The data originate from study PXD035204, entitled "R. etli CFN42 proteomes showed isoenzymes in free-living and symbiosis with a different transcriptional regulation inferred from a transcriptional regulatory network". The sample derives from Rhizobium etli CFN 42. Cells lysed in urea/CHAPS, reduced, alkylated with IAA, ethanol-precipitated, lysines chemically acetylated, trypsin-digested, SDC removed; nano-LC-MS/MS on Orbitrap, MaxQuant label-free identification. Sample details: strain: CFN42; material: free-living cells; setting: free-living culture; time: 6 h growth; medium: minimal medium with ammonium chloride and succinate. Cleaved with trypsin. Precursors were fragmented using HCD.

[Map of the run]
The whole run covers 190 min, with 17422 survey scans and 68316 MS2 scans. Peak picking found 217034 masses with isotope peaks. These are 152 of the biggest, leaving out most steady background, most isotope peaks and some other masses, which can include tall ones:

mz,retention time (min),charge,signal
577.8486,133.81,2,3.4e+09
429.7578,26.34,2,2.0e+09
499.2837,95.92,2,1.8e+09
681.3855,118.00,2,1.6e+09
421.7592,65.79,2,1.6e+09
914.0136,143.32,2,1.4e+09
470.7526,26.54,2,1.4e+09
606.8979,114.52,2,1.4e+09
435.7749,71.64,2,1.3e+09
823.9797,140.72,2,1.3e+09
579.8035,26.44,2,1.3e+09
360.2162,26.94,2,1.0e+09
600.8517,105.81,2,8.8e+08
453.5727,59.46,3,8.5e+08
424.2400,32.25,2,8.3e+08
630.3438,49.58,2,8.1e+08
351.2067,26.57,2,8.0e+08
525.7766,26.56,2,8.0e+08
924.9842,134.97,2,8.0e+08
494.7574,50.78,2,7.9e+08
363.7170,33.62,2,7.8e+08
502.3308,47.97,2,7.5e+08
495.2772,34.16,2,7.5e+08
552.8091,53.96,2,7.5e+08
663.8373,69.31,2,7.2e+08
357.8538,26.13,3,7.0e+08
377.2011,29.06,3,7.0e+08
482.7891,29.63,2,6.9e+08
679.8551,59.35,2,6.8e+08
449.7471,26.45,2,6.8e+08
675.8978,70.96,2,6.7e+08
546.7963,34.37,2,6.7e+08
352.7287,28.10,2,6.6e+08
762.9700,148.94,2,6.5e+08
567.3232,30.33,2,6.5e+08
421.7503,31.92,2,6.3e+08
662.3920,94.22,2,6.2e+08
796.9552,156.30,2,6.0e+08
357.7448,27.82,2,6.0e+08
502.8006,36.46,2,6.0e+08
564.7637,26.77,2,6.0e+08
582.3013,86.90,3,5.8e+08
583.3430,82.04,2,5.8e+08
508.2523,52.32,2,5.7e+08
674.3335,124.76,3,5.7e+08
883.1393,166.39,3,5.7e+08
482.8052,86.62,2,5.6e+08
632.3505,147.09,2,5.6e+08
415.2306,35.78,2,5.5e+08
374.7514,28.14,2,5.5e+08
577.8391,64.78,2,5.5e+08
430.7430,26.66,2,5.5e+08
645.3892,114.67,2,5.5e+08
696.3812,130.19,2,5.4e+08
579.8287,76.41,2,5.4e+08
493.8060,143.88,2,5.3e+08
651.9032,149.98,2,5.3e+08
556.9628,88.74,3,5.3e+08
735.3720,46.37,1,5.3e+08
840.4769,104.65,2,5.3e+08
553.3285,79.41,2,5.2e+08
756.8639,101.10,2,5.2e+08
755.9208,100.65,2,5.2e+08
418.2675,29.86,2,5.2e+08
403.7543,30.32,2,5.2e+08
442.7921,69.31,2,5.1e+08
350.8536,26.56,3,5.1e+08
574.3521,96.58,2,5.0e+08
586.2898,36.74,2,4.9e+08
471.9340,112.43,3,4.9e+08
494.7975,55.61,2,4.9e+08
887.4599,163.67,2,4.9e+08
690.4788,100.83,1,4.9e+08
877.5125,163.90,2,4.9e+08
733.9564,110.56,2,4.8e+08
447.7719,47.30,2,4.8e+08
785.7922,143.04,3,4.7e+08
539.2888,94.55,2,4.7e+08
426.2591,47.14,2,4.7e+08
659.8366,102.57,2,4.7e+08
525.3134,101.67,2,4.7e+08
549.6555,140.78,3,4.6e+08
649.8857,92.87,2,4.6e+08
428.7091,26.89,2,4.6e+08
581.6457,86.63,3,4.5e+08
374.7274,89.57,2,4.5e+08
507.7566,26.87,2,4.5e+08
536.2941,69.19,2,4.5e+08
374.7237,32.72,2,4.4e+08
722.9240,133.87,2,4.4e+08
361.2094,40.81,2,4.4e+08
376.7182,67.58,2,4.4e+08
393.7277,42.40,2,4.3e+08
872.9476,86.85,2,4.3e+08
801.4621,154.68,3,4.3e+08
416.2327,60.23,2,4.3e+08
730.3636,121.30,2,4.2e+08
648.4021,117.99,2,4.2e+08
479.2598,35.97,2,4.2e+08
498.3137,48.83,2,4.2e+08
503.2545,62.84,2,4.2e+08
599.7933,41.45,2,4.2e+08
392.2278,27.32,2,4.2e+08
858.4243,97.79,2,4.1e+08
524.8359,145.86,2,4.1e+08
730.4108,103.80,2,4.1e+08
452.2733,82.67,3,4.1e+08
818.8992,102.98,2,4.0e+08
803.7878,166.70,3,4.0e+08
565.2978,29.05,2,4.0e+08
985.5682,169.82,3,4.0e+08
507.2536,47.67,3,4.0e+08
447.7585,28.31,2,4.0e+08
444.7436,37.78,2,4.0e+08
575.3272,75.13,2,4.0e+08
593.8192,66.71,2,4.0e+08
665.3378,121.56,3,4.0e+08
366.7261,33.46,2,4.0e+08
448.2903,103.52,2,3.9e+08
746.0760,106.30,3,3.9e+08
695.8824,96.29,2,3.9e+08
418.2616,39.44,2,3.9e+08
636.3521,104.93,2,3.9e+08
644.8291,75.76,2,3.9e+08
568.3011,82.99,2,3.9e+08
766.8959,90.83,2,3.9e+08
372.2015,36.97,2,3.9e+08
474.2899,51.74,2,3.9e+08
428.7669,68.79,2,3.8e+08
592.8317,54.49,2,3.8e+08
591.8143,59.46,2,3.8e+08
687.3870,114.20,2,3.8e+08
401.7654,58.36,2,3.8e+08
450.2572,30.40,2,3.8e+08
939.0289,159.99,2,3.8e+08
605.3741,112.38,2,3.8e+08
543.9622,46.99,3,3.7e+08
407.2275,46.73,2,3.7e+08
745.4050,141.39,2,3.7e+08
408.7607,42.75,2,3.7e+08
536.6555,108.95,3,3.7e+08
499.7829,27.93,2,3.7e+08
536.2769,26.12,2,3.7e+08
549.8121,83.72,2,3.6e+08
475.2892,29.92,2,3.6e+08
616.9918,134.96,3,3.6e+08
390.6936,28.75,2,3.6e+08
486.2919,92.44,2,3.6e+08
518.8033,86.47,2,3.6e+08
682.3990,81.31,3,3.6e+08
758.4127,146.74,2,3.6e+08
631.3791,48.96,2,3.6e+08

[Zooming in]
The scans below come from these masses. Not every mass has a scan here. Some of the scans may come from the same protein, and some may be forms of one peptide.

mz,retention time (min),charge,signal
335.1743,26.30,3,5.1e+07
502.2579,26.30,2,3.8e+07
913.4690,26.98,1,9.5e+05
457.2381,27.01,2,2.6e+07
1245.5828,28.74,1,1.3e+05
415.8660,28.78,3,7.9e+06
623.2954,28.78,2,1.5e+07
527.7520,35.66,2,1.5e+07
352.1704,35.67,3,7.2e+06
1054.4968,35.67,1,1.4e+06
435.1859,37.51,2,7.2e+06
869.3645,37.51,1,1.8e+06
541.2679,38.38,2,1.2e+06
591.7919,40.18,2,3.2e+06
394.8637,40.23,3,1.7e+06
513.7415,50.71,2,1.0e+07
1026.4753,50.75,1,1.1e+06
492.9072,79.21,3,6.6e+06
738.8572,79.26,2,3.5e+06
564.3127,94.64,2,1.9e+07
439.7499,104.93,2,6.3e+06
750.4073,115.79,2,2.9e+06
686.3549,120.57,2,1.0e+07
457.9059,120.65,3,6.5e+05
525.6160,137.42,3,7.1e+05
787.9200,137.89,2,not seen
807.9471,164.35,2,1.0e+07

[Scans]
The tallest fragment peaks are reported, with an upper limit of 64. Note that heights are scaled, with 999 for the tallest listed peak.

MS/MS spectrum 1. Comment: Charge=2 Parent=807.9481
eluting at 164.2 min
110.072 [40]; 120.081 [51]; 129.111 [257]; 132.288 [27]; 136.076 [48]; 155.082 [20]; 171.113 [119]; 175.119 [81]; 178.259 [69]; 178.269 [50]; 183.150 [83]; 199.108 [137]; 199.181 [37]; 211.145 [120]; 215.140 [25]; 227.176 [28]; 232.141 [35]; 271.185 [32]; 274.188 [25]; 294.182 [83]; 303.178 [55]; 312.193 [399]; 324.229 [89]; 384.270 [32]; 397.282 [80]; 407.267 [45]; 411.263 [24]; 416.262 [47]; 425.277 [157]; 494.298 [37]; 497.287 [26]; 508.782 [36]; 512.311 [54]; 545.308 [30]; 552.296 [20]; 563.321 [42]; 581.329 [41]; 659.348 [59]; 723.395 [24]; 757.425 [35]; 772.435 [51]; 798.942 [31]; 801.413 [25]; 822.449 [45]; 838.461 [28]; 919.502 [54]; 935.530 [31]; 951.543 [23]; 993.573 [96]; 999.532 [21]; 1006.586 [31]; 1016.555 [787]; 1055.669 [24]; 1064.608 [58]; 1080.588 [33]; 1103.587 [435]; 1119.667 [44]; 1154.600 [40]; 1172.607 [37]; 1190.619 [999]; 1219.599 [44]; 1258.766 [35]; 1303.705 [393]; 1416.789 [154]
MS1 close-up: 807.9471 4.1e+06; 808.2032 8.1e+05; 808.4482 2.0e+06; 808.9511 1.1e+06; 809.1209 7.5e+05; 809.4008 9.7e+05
Peak labels: y1+ 175.12 | y2+ 232.14 | y3+ 303.18 | y4+ 416.26 | y5+ 545.31 | y6+ 659.35 | y7+ 772.44 | y8+ 919.50 | y9+ 1016.56 | y9++ 508.78 | y10+ 1103.59 | y10++ 552.30 | y11+ 1190.62 | y12+ 1303.71 | y13+ 1416.79 | y14++ 757.43 | b2+ 199.11 | b3+ 312.19 | b4+ 425.28 | b5+ 512.31 | y9-NH3+ 999.53 | y11-H2O+ 1172.61 | b3-H2O+ 294.18 | b4-H2O+ 407.27 | b5-H2O+ 494.30 | b6-H2O+ 581.33 | a2+ 171.11 | a4+ 397.28 | precursor-H2O++ 798.94 | internal PL-CO 183.15 | internal LL-CO 199.18 | internal PL 211.15 | internal LL 227.18 | internal PLL 324.23 | internal PLLS 411.26 | Imm-F 120.08
Possible identities:
1. TPLLSSPFLNEIAGR (confidence 99%)
Source protein: Probable threonine dehydratase protein (RHE_CH03537, Q2K4E3)

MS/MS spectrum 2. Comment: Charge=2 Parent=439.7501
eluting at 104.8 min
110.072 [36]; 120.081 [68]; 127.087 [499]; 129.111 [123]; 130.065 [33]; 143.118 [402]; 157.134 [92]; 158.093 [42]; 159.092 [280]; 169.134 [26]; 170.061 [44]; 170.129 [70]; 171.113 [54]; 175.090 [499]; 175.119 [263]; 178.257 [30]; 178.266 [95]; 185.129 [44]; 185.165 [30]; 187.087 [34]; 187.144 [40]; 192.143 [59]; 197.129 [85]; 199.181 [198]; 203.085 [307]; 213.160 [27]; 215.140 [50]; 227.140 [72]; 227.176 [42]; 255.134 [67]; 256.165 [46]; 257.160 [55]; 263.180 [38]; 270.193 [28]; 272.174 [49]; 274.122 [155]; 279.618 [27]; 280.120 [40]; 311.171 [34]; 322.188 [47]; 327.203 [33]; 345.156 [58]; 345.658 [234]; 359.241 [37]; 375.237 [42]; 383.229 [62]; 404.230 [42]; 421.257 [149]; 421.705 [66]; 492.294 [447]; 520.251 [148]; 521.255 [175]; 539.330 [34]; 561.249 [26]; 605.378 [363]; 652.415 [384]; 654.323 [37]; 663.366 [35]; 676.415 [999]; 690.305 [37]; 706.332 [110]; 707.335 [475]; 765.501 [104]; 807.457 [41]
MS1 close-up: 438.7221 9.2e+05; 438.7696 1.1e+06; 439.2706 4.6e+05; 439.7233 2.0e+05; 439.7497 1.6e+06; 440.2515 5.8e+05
Peak labels: y1+ 175.12 | y3+ 421.26 | y4+ 492.29 | y5+ 605.38 | y6+ 676.42 | y7+ 807.46 | y7++ 404.23 | b2+ 203.09 | b3+ 274.12 | y1-NH3+ 158.09 | y2-NH3+ 257.16 | a2+ 175.09 | internal AL-CO 157.13 | internal AL 185.13 | internal ALA 256.17 | Imm-F 120.08
Possible identities:
1. AMALAFVR (confidence 99%)
Source protein: Probable threonine dehydratase protein (RHE_CH03537, Q2K4E3)

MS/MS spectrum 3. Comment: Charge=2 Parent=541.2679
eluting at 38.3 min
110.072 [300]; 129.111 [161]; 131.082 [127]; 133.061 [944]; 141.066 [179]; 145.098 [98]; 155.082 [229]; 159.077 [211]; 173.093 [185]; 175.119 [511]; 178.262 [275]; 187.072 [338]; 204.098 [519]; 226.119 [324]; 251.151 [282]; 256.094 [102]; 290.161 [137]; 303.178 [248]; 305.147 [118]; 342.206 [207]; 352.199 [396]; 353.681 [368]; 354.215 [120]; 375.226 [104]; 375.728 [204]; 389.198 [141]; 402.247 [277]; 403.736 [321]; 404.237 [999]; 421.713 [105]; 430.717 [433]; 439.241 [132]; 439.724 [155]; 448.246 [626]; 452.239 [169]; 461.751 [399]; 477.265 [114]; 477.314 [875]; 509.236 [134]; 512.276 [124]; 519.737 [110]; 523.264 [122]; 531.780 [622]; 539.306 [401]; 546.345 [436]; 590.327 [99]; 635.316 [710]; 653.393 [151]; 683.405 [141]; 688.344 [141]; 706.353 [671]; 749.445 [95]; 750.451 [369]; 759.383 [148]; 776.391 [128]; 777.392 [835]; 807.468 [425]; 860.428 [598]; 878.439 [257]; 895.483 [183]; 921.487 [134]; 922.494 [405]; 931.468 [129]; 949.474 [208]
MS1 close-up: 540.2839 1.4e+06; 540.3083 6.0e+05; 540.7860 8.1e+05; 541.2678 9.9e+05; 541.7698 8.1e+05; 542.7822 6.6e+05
Peak labels: y1+ 133.06 | y2+ 204.10 | y3+ 305.15 | b2+ 251.15 | b3+ 352.20 | b6+ 635.32 | b7+ 706.35 | b7++ 353.68 | b8+ 777.39 | b8++ 389.20 | b9+ 878.44 | b9++ 439.72 | b10+ 949.47 | y2-NH3+ 187.07 | b7-H2O+ 688.34 | b8-H2O+ 759.38 | b9-H2O+ 860.43 | b9-H2O++ 430.72 | b10-H2O+ 931.47 | a10+ 921.49 | internal AT-CO 145.10 | internal PG 155.08 | internal AT 173.09 | Imm-H 110.07
Possible identities:
1. HLTPGEAATAN (confidence 99%)
Source protein: 4-deoxy-L-threo-5-hexosulose-uronate ketol-isomerase (kduI, Q2K139)

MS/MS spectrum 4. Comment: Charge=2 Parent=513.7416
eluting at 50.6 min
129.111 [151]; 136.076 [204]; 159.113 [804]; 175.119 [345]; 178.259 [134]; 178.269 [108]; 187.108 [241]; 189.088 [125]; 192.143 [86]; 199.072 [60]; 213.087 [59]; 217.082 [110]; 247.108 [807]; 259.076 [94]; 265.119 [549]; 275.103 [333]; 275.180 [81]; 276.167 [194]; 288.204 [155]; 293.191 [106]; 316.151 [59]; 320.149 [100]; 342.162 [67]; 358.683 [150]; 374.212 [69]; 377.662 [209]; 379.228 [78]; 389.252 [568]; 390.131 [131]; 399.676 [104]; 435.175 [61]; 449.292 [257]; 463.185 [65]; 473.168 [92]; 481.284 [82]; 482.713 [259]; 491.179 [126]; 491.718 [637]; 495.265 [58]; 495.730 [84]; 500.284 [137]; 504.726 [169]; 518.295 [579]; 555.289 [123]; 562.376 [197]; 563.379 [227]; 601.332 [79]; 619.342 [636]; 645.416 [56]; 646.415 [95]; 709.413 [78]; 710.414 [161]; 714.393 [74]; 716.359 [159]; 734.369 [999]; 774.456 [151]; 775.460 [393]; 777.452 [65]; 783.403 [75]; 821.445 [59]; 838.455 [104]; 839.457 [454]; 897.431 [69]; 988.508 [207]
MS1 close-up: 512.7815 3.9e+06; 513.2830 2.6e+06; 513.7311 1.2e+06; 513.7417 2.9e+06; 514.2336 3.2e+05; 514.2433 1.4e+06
Peak labels: y1+ 175.12 | y2+ 288.20 | y3+ 389.25 | y4+ 518.30 | y5+ 619.34 | y6+ 734.37 | y7+ 897.43 | y4-H2O+ 500.28 | y5-H2O+ 601.33 | y6-H2O+ 716.36 | y6-H2O++ 358.68 | b2-H2O+ 275.10 | b3-H2O+ 390.13 | b4-H2O+ 491.18 | a2+ 265.12 | internal DT-CO 189.09 | internal DT-H2O 199.07 | internal DT 217.08 | Imm-Y 136.08
Possible identities:
1. EYDTETLR (confidence 99%)
Source protein: 4-deoxy-L-threo-5-hexosulose-uronate ketol-isomerase (kduI, Q2K139)

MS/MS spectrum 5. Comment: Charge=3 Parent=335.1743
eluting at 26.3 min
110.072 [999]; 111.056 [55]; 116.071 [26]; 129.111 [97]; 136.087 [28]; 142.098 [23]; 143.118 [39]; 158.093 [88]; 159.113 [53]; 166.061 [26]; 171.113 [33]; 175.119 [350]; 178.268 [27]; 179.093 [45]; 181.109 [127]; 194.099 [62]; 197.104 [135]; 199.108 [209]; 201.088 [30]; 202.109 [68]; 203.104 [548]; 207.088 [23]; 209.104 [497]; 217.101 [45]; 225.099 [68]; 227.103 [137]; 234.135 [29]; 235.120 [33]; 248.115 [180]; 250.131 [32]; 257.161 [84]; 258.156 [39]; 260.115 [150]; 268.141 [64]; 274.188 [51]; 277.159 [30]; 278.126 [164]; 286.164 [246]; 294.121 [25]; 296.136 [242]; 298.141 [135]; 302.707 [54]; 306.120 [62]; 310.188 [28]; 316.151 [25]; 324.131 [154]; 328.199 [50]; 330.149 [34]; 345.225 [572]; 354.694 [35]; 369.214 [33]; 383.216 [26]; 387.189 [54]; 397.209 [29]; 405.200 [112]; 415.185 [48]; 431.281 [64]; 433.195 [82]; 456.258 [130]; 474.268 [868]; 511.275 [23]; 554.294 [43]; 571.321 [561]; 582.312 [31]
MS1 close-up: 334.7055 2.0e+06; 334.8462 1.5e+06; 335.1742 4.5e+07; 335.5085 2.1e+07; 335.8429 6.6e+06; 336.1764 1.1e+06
Peak labels: y1+ 175.12 | y2+ 274.19 | y3+ 345.23 | y4+ 474.27 | y5+ 571.32 | y5++ 286.16 | y6++ 354.69 | b2+ 209.10 | b3+ 296.14 | b4+ 433.20 | b4++ 217.10 | b6++ 330.15 | y1-NH3+ 158.09 | y2-NH3+ 257.16 | y3-NH3+ 328.20 | y4-H2O+ 456.26 | y5-NH3+ 554.29 | y5-H2O++ 277.16 | b3-H2O+ 278.13 | b4-H2O+ 415.19 | a2+ 181.11 | a3+ 268.14 | a4+ 405.20 | internal AV-CO 143.12 | internal AV 171.11 | internal SH-CO 197.10 | internal PE-CO 199.11 | internal EA 201.09 | internal SH-H2O 207.09 | internal SH 225.10 | internal PE 227.10 | internal HP 235.12 | internal PEA 298.14 | internal PEAV 397.21 | Imm-H 110.07
Possible identities:
1. HASHPEAVR (confidence 99%)
Source protein: 4-deoxy-L-threo-5-hexosulose-uronate ketol-isomerase (kduI, Q2K139)

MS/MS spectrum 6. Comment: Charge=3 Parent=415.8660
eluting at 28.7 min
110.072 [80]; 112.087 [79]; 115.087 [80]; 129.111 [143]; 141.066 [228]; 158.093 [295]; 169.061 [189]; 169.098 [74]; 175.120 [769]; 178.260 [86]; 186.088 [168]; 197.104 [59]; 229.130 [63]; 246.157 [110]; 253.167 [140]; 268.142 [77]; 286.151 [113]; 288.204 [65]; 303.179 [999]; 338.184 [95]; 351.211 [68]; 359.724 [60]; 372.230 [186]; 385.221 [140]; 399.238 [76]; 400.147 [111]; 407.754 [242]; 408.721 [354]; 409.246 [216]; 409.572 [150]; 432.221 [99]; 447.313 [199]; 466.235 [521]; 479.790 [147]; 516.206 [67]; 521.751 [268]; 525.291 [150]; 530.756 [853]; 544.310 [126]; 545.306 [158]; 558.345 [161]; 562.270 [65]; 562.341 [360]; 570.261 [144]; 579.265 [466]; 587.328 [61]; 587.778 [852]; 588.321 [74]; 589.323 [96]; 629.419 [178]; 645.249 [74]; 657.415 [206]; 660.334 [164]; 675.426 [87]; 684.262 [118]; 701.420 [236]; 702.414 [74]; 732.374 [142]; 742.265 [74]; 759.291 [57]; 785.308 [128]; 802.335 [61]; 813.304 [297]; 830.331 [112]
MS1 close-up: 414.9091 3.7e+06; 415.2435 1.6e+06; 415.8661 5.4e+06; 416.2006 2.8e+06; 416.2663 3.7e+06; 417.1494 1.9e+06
Peak labels: y1+ 175.12 | y2+ 246.16 | y3+ 303.18 | y5+ 545.31 | y6+ 660.33 | y7++ 408.72 | y8++ 466.24 | y9++ 530.76 | y10++ 587.78 | b2+ 186.09 | b7+ 830.33 | y2-NH3+ 229.13 | y3-NH3+ 286.15 | y4-NH3+ 399.24 | y9-H2O++ 521.75 | y10-NH3++ 579.27 | b2-NH3+ 169.06 | b6-NH3+ 684.26 | b7-NH3+ 813.30 | a2+ 158.09 | a7+ 802.34 | internal EDRD 516.21 | Imm-R-NH3 112.09
Possible identities:
1. ANEDRDEIGAR (confidence 99%)
Source protein: Probable threonine dehydratase protein (RHE_CH03537, Q2K4E3)

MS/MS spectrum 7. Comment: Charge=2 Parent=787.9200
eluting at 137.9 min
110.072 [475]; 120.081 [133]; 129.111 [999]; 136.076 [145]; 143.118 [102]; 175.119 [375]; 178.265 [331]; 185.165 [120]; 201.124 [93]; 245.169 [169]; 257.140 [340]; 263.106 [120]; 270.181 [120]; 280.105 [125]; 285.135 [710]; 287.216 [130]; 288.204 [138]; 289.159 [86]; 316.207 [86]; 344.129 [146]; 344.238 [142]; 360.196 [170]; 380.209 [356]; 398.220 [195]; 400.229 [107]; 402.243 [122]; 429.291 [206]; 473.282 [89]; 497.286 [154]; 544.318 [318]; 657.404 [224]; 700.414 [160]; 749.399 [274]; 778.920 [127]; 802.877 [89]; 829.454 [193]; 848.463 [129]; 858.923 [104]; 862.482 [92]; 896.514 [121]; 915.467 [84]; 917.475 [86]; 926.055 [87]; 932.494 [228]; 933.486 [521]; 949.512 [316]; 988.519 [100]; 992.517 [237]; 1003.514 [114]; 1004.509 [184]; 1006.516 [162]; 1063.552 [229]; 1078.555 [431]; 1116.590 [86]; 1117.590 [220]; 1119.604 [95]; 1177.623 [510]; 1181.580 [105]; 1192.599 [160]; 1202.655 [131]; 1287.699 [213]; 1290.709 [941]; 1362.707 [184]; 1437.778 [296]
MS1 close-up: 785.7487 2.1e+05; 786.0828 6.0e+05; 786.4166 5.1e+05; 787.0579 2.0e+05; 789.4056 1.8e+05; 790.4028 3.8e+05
Peak labels: y1+ 175.12 | y2+ 288.20 | y7+ 749.40 | y8+ 848.46 | y9+ 949.51 | y10+ 1078.56 | y11+ 1177.62 | y12+ 1290.71 | y13+ 1437.78 | b2+ 285.14 | b3+ 398.22 | b4+ 497.29 | y9-NH3+ 932.49 | b3-H2O+ 380.21 | a2+ 257.14 | precursor-H2O++ 778.92 | internal TV 201.12 | Imm-H 110.07 | Imm-F 120.08
Possible identities:
1. HFLVETVFAGGEIR (confidence 99%)
Source protein: 4-deoxy-L-threo-5-hexosulose-uronate ketol-isomerase (kduI, Q2K139)

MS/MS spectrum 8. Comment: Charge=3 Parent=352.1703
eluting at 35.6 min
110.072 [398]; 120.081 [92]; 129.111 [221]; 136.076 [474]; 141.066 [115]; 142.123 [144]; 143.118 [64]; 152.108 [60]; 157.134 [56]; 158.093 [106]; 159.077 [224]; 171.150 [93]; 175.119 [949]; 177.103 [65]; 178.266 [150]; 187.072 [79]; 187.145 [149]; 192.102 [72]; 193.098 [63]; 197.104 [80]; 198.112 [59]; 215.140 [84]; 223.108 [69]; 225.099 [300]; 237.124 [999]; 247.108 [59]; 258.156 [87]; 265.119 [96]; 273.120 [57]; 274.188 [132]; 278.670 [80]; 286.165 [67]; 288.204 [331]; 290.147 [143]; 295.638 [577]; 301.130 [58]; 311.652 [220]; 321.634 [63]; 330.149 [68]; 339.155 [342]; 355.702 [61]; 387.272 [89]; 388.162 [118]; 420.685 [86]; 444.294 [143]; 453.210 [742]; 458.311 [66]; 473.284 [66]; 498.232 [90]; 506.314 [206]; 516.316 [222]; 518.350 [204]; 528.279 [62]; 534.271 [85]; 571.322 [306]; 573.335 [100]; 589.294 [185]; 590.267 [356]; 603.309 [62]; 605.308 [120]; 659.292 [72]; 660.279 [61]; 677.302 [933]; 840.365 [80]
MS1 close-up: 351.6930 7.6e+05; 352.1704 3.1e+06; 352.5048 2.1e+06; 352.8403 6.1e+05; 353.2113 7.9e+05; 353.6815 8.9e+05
Peak labels: y1+ 175.12 | y2+ 290.15 | y3+ 453.21 | y4+ 590.27 | y4++ 295.64 | y5+ 677.30 | y5++ 339.16 | y6+ 840.37 | y6++ 420.69 | b2+ 215.14 | y1-NH3+ 158.09 | y2-NH3+ 273.12 | y5-H2O+ 659.29 | y5-NH3+ 660.28 | y5-H2O++ 330.15 | a2+ 187.15 | internal SH-CO 197.10 | internal SH 225.10 | internal TY-CO 237.12 | internal TY-H2O 247.11 | internal TY 265.12 | internal HY 301.13 | internal YSH 388.16 | Imm-H 110.07 | Imm-Y 136.08
Possible identities:
1. LTYSHYDR (confidence 99%)
Source protein: 4-deoxy-L-threo-5-hexosulose-uronate ketol-isomerase (kduI, Q2K139)

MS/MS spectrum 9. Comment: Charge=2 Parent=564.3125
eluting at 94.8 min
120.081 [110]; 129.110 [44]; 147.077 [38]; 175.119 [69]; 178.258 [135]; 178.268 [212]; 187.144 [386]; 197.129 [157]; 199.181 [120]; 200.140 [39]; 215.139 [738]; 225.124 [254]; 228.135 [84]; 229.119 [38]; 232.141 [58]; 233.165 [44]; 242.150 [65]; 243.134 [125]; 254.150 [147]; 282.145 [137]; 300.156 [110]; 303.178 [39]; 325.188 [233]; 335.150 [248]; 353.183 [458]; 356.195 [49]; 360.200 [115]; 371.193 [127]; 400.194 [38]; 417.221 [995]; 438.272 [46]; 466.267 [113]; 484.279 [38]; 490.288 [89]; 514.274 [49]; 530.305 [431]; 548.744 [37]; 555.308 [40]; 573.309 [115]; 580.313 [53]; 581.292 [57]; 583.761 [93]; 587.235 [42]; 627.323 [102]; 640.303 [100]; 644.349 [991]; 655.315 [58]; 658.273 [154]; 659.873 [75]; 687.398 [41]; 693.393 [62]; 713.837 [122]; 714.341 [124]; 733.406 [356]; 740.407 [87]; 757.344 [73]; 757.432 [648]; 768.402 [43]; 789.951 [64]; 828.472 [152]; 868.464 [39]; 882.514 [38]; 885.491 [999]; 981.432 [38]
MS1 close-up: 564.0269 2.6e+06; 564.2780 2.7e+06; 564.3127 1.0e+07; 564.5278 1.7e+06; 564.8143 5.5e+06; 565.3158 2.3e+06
Peak labels: y1+ 175.12 | y2+ 232.14 | y3+ 303.18 | y4+ 360.20 | y5+ 417.22 | y6+ 530.31 | y7+ 644.35 | y8+ 757.43 | y9+ 828.47 | y10+ 885.49 | b2+ 243.13 | b3+ 300.16 | b4+ 371.19 | b5+ 484.28 | y5-NH3+ 400.19 | y7-NH3+ 627.32 | y8-NH3+ 740.41 | y10-NH3+ 868.46 | b2-H2O+ 225.12 | b3-H2O+ 282.15 | b4-H2O+ 353.18 | b5-H2O+ 466.27 | b6-H2O+ 580.31 | b6-NH3+ 581.29 | b7-H2O+ 693.39 | a2+ 215.14 | precursor-H2O++ 555.31 | internal LN-CO 200.14 | internal LN 228.14 | internal LGA 242.15 | internal GALN 356.20
Possible identities:
1. ELGALNIGGAGR (confidence 99%)
Source protein: 4-deoxy-L-threo-5-hexosulose-uronate ketol-isomerase (kduI, Q2K139)

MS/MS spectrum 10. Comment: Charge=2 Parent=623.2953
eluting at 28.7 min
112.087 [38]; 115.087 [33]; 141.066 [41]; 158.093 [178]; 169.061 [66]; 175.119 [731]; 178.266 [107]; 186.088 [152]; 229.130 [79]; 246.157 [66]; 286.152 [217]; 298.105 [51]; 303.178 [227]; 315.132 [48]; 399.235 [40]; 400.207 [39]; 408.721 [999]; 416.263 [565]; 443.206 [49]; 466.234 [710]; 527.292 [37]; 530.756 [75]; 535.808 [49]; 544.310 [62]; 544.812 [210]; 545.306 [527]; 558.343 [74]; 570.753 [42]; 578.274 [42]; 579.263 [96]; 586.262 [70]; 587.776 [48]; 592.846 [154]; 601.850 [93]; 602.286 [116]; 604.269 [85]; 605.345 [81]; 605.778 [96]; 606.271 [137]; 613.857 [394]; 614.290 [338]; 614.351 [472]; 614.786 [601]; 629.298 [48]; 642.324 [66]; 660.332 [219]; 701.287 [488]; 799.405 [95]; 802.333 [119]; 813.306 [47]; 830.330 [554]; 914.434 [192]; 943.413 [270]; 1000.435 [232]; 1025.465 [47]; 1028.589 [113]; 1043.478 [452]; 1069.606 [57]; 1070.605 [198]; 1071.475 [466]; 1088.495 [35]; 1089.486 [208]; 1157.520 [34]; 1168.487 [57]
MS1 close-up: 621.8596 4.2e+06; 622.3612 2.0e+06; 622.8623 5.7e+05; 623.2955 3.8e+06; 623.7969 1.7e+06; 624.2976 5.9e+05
Same neutral mass as scan 6, at another charge and at about the same time. Recurring here: scan 6's y2+, y3+, y5+, y6+, y7++, y8++, y9++ and y10++.
Peak labels: y1+ 175.12 | y2+ 246.16 | y3+ 303.18 | y4+ 416.26 | y5+ 545.31 | y6+ 660.33 | y7++ 408.72 | y8++ 466.23 | y9++ 530.76 | y10++ 587.78 | b2+ 186.09 | b3+ 315.13 | b5+ 586.26 | b6+ 701.29 | b7+ 830.33 | b8+ 943.41 | b9+ 1000.44 | b10+ 1071.48 | y2-NH3+ 229.13 | y3-NH3+ 286.15 | y4-NH3+ 399.24 | y5-H2O+ 527.29 | y6-H2O+ 642.32 | y7-NH3+ 799.41 | y7-NH3++ 400.21 | y8-NH3+ 914.43 | y9-NH3+ 1043.48 | y10-NH3+ 1157.52 | y10-NH3++ 579.26 | b2-NH3+ 169.06 | b3-NH3+ 298.11 | b7-NH3+ 813.31 | a2+ 158.09 | a7+ 802.33 | precursor-H2O++ 614.29 | precursor-NH3++ 614.79 | Imm-R-NH3 112.09
Possible identities:
1. ANEDRDEIGAR (confidence 99%)
Source protein: Probable threonine dehydratase protein (RHE_CH03537, Q2K4E3)

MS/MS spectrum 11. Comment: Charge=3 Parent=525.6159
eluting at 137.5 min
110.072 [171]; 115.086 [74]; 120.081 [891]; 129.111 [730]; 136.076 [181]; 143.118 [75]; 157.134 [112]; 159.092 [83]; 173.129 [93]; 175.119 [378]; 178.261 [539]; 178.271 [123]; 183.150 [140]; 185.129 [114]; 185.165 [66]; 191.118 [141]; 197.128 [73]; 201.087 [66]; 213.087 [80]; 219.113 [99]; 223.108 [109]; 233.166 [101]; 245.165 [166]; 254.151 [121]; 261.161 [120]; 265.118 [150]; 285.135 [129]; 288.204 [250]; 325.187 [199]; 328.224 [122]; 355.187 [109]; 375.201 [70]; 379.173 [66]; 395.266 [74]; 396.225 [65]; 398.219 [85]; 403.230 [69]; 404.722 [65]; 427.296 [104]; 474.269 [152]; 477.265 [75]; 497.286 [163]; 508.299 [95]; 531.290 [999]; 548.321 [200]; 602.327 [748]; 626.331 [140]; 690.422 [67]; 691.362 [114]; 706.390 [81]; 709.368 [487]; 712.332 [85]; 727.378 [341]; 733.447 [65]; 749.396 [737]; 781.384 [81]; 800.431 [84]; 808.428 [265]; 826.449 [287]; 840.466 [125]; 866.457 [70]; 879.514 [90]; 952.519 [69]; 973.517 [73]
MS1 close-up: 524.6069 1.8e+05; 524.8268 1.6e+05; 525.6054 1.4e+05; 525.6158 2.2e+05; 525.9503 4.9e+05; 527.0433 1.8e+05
The same neutral mass as scan 7, in a different charge state and at about the same time. The peaks in common include scan 7's b2+, b3+, b4+, y1+, y2+ and y7+.
Peak labels: y1+ 175.12 | y2+ 288.20 | y4+ 474.27 | y5+ 531.29 | y6+ 602.33 | y7+ 749.40 | y7++ 375.20 | b2+ 285.14 | b3+ 398.22 | b4+ 497.29 | b5+ 626.33 | b6+ 727.38 | b7+ 826.45 | b8+ 973.52 | b6-H2O+ 709.37 | b6-H2O++ 355.19 | b7-H2O++ 404.72 | internal FA-CO 191.12 | internal FA 219.11 | internal FL-CO 233.17 | internal FL 261.16 | Imm-H 110.07 | Imm-F 120.08
Possible identities:
1. HFLVETVFAGGEIR (confidence 99%)
Source protein: 4-deoxy-L-threo-5-hexosulose-uronate ketol-isomerase (kduI, Q2K139)

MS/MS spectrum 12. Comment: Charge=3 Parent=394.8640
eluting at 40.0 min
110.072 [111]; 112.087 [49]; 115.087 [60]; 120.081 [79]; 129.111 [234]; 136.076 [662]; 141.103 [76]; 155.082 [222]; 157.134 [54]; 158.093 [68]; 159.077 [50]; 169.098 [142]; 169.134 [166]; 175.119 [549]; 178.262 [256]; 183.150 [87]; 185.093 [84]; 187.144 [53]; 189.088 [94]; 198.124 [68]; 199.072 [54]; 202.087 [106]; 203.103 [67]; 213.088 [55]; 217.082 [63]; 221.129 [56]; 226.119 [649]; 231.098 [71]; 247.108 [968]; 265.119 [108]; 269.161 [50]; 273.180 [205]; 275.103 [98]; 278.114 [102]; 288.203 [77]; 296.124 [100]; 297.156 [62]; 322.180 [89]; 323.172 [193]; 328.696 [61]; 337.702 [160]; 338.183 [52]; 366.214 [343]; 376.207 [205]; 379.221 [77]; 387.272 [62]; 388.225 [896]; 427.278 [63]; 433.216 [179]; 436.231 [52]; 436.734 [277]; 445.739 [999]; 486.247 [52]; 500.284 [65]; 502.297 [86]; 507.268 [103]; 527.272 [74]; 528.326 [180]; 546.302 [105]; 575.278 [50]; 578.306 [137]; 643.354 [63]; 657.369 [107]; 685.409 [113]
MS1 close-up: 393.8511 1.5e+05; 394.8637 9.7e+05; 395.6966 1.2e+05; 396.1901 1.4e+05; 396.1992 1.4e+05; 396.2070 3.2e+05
Peak labels: y1+ 175.12 | y4++ 273.18 | y5++ 337.70 | y6++ 388.23 | y7++ 445.74 | y8++ 527.27 | y1-NH3+ 158.09 | y3-NH3+ 427.28 | y4-NH3+ 528.33 | y5-NH3+ 657.37 | y5-H2O++ 328.70 | y6-H2O++ 379.22 | y7-H2O++ 436.73 | b2-H2O+ 275.10 | a2+ 265.12 | internal DT-CO 189.09 | internal DT-H2O 199.07 | internal TE-CO 203.10 | internal TE-H2O 213.09 | internal DT 217.08 | internal TE 231.10 | internal ETLR 500.28 | Imm-R-NH3 112.09 | Imm-Y 136.08
Possible identities:
1. EYDTETLRR (confidence 99%)
Source protein: 4-deoxy-L-threo-5-hexosulose-uronate ketol-isomerase (kduI, Q2K139)

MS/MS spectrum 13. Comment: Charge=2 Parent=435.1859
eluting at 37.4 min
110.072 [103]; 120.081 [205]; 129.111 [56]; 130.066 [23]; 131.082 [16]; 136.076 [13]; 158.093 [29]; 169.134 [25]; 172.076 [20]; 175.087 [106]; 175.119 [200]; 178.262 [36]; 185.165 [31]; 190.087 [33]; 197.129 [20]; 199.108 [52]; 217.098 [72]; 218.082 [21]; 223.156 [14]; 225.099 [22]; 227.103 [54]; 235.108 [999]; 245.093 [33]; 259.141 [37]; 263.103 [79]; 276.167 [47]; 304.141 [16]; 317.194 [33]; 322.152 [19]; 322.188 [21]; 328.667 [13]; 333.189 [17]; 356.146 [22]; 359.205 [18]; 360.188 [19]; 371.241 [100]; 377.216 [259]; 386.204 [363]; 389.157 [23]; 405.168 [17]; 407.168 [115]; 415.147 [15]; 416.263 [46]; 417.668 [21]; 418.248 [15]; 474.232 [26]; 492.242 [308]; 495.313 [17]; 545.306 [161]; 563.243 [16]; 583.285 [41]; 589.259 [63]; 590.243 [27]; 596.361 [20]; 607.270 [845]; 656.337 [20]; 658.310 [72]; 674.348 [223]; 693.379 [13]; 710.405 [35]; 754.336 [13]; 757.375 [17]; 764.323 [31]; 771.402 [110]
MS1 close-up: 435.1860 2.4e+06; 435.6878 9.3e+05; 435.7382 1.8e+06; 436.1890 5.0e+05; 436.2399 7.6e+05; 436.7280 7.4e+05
Peak labels: y1+ 175.12 | y2+ 276.17 | y3+ 377.22 | y4+ 492.24 | y5+ 607.27 | y5++ 304.14 | y6+ 754.34 | b2+ 263.10 | y1-NH3+ 158.09 | y2-NH3+ 259.14 | y3-H2O+ 359.21 | y3-NH3+ 360.19 | y4-H2O+ 474.23 | y5-H2O+ 589.26 | y5-NH3+ 590.24 | b2-H2O+ 245.09 | a2+ 235.11 | Imm-F 120.08
Possible identities:
1. DFDDTTR (confidence 99%)
Source protein: Probable threonine dehydratase protein (RHE_CH03537, Q2K4E3)
Further peaks fit a co-eluting peptide: VPEEVAAR, 2+, precursor 435.74. Ions: b2+ 197.13 | y3+ 317.19 | y4+ 416.26 | y5+ 545.31 | y6+ 674.35 | y7+ 771.40

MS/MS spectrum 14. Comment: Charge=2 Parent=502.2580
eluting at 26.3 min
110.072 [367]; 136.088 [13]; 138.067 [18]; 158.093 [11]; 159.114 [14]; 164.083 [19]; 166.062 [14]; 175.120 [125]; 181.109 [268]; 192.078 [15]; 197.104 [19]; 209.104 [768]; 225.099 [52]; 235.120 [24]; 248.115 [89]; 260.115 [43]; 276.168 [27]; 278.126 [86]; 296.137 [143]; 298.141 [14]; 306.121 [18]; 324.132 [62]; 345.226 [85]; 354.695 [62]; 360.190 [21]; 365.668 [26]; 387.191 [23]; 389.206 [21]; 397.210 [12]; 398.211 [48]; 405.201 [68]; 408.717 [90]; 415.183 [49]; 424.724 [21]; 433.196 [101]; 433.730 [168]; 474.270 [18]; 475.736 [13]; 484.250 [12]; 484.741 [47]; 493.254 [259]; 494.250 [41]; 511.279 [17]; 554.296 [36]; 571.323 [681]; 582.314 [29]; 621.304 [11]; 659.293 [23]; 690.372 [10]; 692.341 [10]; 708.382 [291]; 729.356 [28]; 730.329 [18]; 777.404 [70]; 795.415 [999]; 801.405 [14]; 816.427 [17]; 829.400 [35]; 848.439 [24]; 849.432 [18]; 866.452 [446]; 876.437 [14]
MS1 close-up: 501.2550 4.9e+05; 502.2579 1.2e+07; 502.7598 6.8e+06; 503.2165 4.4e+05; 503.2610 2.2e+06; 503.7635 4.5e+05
The same neutral mass as scan 5, in a different charge state and at about the same time. The peaks in common include that scan's b2+, b3+, b4+, y1+, y3+, y4+, y5+ and y6++.
Peak labels: y1+ 175.12 | y3+ 345.23 | y4+ 474.27 | y5+ 571.32 | y6+ 708.38 | y6++ 354.70 | y7+ 795.42 | y7++ 398.21 | y8+ 866.45 | y8++ 433.73 | b2+ 209.10 | b3+ 296.14 | b4+ 433.20 | b6+ 659.29 | b7+ 730.33 | b7++ 365.67 | b8+ 829.40 | y1-NH3+ 158.09 | y5-NH3+ 554.30 | y6-H2O+ 690.37 | y7-H2O+ 777.40 | y7-H2O++ 389.21 | y8-H2O+ 848.44 | y8-NH3+ 849.43 | y8-H2O++ 424.72 | b3-H2O+ 278.13 | b4-H2O+ 415.18 | a2+ 181.11 | a4+ 405.20 | a8+ 801.41 | precursor-H2O++ 493.25 | internal SH-CO 197.10 | internal SH 225.10 | internal HP 235.12 | internal PEA 298.14 | internal PEAV 397.21 | Imm-H 110.07
Possible identities:
1. HASHPEAVR (confidence 99%)
Source protein: 4-deoxy-L-threo-5-hexosulose-uronate ketol-isomerase (kduI, Q2K139)

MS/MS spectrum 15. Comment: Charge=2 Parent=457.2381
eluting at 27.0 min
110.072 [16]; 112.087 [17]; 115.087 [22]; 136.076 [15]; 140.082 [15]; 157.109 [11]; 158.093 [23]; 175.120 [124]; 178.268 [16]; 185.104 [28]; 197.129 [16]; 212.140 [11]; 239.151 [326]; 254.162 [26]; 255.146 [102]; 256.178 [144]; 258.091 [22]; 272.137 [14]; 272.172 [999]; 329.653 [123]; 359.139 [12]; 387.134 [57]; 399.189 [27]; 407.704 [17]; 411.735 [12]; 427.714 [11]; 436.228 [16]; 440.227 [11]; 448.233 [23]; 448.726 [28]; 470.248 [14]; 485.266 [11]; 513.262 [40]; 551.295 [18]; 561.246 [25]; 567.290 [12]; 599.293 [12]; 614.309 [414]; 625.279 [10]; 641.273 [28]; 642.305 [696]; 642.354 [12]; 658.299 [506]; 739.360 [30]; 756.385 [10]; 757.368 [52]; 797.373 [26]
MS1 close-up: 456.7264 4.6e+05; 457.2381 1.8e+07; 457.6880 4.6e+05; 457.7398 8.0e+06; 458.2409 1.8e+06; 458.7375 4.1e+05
Peak labels: y1+ 175.12 | y2+ 272.17 | y4+ 561.25 | y5+ 658.30 | y5++ 329.65 | y6++ 407.70 | b2+ 256.18 | b4+ 513.26 | b5+ 642.31 | b6+ 739.36 | y1-H2O+ 157.11 | y1-NH3+ 158.09 | y2-H2O+ 254.16 | y2-NH3+ 255.15 | y5-NH3+ 641.27 | y6-NH3+ 797.37 | y6-NH3++ 399.19 | b2-NH3+ 239.15 | b5-NH3+ 625.28 | a4+ 485.27 | a5+ 614.31 | precursor-H2O++ 448.23 | precursor-NH3++ 448.73 | internal PC[Carbamidomethyl] 258.09 | internal PC[Carbamidomethyl]E 387.13 | Imm-R-NH3 112.09
Possible identities:
1. VRPC[Carbamidomethyl]EPR (confidence 99%)
Source protein: Probable threonine dehydratase protein (RHE_CH03537, Q2K4E3)

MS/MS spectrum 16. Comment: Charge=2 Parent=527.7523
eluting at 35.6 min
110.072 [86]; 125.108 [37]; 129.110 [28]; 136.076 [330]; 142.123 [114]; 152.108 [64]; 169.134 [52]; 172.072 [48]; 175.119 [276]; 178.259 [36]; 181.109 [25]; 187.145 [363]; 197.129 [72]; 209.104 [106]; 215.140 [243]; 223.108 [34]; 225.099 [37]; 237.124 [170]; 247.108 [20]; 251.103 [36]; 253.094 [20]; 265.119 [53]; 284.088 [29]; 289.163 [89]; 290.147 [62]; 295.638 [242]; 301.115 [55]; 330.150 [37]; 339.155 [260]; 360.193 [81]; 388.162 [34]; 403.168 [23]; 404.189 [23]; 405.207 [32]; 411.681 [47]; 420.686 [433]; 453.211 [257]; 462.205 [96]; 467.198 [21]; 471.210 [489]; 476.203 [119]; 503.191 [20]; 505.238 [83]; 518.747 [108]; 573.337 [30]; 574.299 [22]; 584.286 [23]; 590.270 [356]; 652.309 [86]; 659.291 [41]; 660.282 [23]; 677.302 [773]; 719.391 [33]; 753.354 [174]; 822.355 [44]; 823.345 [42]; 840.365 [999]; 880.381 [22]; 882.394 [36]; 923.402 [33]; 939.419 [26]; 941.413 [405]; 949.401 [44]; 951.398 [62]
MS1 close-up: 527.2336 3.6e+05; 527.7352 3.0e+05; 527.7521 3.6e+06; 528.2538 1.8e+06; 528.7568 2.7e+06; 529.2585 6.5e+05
The same neutral mass as scan 8, at another charge and at about the same time. Recurring here: that scan's y2+, y3+, y4+, y4++, y5+, y5++, y6+ and y6++.
Peak labels: y1+ 175.12 | y2+ 290.15 | y3+ 453.21 | y4+ 590.27 | y4++ 295.64 | y5+ 677.30 | y5++ 339.16 | y6+ 840.37 | y6++ 420.69 | y7+ 941.41 | y7++ 471.21 | b2+ 215.14 | b7+ 880.38 | y5-H2O+ 659.29 | y5-NH3+ 660.28 | y5-H2O++ 330.15 | y6-H2O+ 822.36 | y6-NH3+ 823.35 | y6-H2O++ 411.68 | y7-H2O+ 923.40 | y7-H2O++ 462.21 | b2-H2O+ 197.13 | b3-H2O+ 360.19 | b5-H2O+ 584.29 | a2+ 187.15 | precursor-H2O++ 518.75 | internal YS-CO 223.11 | internal SH 225.10 | internal TY-CO 237.12 | internal TY-H2O 247.11 | internal YS 251.10 | internal TY 265.12 | internal YSH 388.16 | internal SHYD 503.19 | Imm-H 110.07 | Imm-Y 136.08
Possible identities:
1. LTYSHYDR (confidence 99%)
Source protein: 4-deoxy-L-threo-5-hexosulose-uronate ketol-isomerase (kduI, Q2K139)
Further peaks fit a co-eluting peptide: NGETFTDNR, 2+, precursor 527.23. Ions: b2+ 172.07 | y2+ 289.16 | b3+ 301.12 | y3+ 404.19 | y4+ 505.24 | y5+ 652.31 | y6+ 753.35 | y7+ 882.39 | y8+ 939.42

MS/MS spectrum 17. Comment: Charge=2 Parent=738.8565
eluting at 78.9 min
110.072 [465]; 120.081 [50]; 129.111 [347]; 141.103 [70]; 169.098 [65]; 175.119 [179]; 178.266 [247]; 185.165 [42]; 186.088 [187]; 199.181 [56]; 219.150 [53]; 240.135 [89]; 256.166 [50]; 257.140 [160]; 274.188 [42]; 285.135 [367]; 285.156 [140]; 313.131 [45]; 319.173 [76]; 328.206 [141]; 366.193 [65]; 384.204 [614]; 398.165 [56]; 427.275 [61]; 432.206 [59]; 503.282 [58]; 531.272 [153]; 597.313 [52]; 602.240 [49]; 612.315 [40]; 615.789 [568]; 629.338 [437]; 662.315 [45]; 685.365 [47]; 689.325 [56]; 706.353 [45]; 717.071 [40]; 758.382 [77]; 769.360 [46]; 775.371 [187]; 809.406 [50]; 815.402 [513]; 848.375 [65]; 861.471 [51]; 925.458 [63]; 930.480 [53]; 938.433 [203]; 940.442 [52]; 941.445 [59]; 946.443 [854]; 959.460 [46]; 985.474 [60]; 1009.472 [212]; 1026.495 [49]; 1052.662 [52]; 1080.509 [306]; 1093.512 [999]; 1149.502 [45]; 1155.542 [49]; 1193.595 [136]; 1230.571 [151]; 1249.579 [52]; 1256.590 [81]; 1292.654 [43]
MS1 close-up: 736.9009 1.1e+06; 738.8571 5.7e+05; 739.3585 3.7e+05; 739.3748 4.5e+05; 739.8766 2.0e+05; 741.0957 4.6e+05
Peak labels: y1+ 175.12 | y5+ 629.34 | y6+ 758.38 | y7+ 815.40 | y8+ 946.44 | y9+ 1093.51 | y10+ 1230.57 | y10++ 615.79 | y11++ 689.33 | b3+ 384.20 | b4+ 531.27 | b5+ 662.32 | b7+ 848.38 | y5-NH3+ 612.32 | b3-H2O+ 366.19 | a2+ 219.15 | internal FH-CO 257.14 | internal FH 285.14 | internal FHF 432.21 | Imm-H 110.07 | Imm-F 120.08
Possible identities:
1. VFHFMGEPQQTR (confidence 99%)
Source protein: 4-deoxy-L-threo-5-hexosulose-uronate ketol-isomerase (kduI, Q2K139)

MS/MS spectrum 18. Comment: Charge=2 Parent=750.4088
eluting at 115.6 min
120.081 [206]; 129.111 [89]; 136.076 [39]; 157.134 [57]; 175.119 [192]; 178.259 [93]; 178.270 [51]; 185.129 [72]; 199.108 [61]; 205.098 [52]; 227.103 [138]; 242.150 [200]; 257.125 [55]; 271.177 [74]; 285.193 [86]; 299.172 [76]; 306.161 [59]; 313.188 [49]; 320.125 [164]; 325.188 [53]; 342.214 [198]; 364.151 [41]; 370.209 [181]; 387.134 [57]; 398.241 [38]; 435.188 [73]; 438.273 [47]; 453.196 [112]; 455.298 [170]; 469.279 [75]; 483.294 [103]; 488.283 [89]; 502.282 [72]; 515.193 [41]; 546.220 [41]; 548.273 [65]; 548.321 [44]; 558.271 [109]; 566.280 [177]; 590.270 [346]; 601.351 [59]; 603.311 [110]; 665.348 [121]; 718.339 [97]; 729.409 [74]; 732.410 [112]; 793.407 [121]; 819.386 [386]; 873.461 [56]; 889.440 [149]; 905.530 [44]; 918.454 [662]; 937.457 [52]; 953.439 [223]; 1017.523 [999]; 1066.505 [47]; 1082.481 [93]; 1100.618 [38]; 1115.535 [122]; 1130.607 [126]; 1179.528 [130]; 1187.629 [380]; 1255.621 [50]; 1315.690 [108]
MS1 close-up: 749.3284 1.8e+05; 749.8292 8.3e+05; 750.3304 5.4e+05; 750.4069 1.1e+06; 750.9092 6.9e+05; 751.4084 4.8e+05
Peak labels: y1+ 175.12 | y4+ 488.28 | y5+ 603.31 | y6+ 718.34 | y7+ 819.39 | y8+ 918.45 | y9+ 1017.52 | y10+ 1130.61 | y11+ 1187.63 | y13+ 1315.69 | b2+ 185.13 | b3+ 242.15 | b4+ 313.19 | b5+ 370.21 | b6+ 483.29 | y2-NH3+ 271.18 | y3-NH3+ 342.21 | a2+ 157.13 | a4+ 285.19 | a6+ 455.30 | internal AGAG 257.13 | internal GAGI 299.17
Possible identities:
1. LAGAGIVVTDDEALR (confidence 99%)
Source protein: Probable threonine dehydratase protein (RHE_CH03537, Q2K4E3)
Further peaks fit a co-eluting peptide: FGDPEC[Carbamidomethyl]QVLM[Oxidation]MR, 2+, precursor 749.83. Ions: b2+ 205.10 | y2+ 306.16 | b3+ 320.13 | y3+ 453.20 | b5+ 546.22 | y4+ 566.28 | y5+ 665.35 | y6+ 793.41 | y7+ 953.44 | y8+ 1082.48 | y9+ 1179.53

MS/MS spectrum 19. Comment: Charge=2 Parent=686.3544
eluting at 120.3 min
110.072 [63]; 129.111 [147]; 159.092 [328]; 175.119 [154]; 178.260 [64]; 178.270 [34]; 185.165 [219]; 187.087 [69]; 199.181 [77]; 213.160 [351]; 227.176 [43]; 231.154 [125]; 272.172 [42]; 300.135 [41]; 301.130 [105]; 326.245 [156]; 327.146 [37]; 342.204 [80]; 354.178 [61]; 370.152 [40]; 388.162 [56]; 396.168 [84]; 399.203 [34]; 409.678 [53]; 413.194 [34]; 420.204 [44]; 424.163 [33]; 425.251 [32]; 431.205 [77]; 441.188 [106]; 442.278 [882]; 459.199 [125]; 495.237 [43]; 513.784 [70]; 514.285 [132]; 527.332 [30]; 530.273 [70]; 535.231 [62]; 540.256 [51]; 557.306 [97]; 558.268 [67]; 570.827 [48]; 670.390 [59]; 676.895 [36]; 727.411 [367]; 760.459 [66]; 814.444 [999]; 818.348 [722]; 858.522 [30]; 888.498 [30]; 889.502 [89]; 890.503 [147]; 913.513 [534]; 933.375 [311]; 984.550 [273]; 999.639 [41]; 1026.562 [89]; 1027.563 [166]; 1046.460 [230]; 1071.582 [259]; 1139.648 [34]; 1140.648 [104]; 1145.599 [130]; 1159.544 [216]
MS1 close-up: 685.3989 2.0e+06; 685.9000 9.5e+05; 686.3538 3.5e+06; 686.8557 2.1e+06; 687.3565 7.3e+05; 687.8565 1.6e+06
Peak labels: y1+ 175.12 | y4+ 442.28 | y5+ 557.31 | y6+ 670.39 | y7+ 727.41 | y8+ 814.44 | y9+ 913.51 | y10+ 984.55 | y11+ 1071.58 | b3+ 301.13 | b4+ 388.16 | b5+ 459.20 | b6+ 558.27 | y4-NH3+ 425.25 | b4-H2O+ 370.15 | b5-H2O+ 441.19 | b6-H2O+ 540.26 | a5+ 431.21 | a6+ 530.27 | Imm-W 159.09
Possible identities:
1. GGWSAVSGLDPAVR (confidence 99%)
Source protein: Probable threonine dehydratase protein (RHE_CH03537, Q2K4E3)

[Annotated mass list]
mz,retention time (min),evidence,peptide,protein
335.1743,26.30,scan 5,HASHPEAVR,kduI
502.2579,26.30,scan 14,HASHPEAVR,kduI
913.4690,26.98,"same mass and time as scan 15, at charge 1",VRPC[Carbamidomethyl]EPR,Probable threonine dehydratase protein (Q2K4E3)
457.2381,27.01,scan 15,VRPC[Carbamidomethyl]EPR,Probable threonine dehydratase protein (Q2K4E3)
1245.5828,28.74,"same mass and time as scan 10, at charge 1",ANEDRDEIGAR,Probable threonine dehydratase protein (Q2K4E3)
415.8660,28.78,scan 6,ANEDRDEIGAR,Probable threonine dehydratase protein (Q2K4E3)
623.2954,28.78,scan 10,ANEDRDEIGAR,Probable threonine dehydratase protein (Q2K4E3)
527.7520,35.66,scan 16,LTYSHYDR,kduI
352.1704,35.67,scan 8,LTYSHYDR,kduI
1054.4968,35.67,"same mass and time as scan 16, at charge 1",LTYSHYDR,kduI
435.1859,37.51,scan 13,DFDDTTR,Probable threonine dehydratase protein (Q2K4E3)
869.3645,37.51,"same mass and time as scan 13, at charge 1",DFDDTTR,Probable threonine dehydratase protein (Q2K4E3)
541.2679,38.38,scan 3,HLTPGEAATAN,kduI
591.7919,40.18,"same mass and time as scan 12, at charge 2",EYDTETLRR,kduI
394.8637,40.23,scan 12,EYDTETLRR,kduI
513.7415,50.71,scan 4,EYDTETLR,kduI
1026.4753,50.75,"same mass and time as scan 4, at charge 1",EYDTETLR,kduI
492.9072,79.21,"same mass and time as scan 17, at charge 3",VFHFMGEPQQTR,kduI
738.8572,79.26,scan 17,VFHFMGEPQQTR,kduI
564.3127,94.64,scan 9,ELGALNIGGAGR,kduI
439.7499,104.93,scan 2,AMALAFVR,Probable threonine dehydratase protein (Q2K4E3)
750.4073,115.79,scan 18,LAGAGIVVTDDEALR,Probable threonine dehydratase protein (Q2K4E3)
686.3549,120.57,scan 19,GGWSAVSGLDPAVR,Probable threonine dehydratase protein (Q2K4E3)
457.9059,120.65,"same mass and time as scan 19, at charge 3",GGWSAVSGLDPAVR,Probable threonine dehydratase protein (Q2K4E3)
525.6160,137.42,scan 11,HFLVETVFAGGEIR,kduI
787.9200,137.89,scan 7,HFLVETVFAGGEIR,kduI
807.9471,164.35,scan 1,TPLLSSPFLNEIAGR,Probable threonine dehydratase protein (Q2K4E3)

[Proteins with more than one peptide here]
- Scans 1, 2, 6, 10, 13, 15, 18 and 19: 7 peptides of Probable threonine dehydratase protein (RHE_CH03537, Q2K4E3). These scans cover residues 21-35, 54-67, 123-133, 202-215 and 252-274 of its 324 residues.
- Scans 3, 4, 5, 7, 8, 9, 11, 12, 14, 16 and 17: 8 peptides of 4-deoxy-L-threo-5-hexosulose-uronate ketol-isomerase (kduI, Q2K139). These scans cover residues 7-46, 77-88, 149-159 and 216-227 of its 278 residues.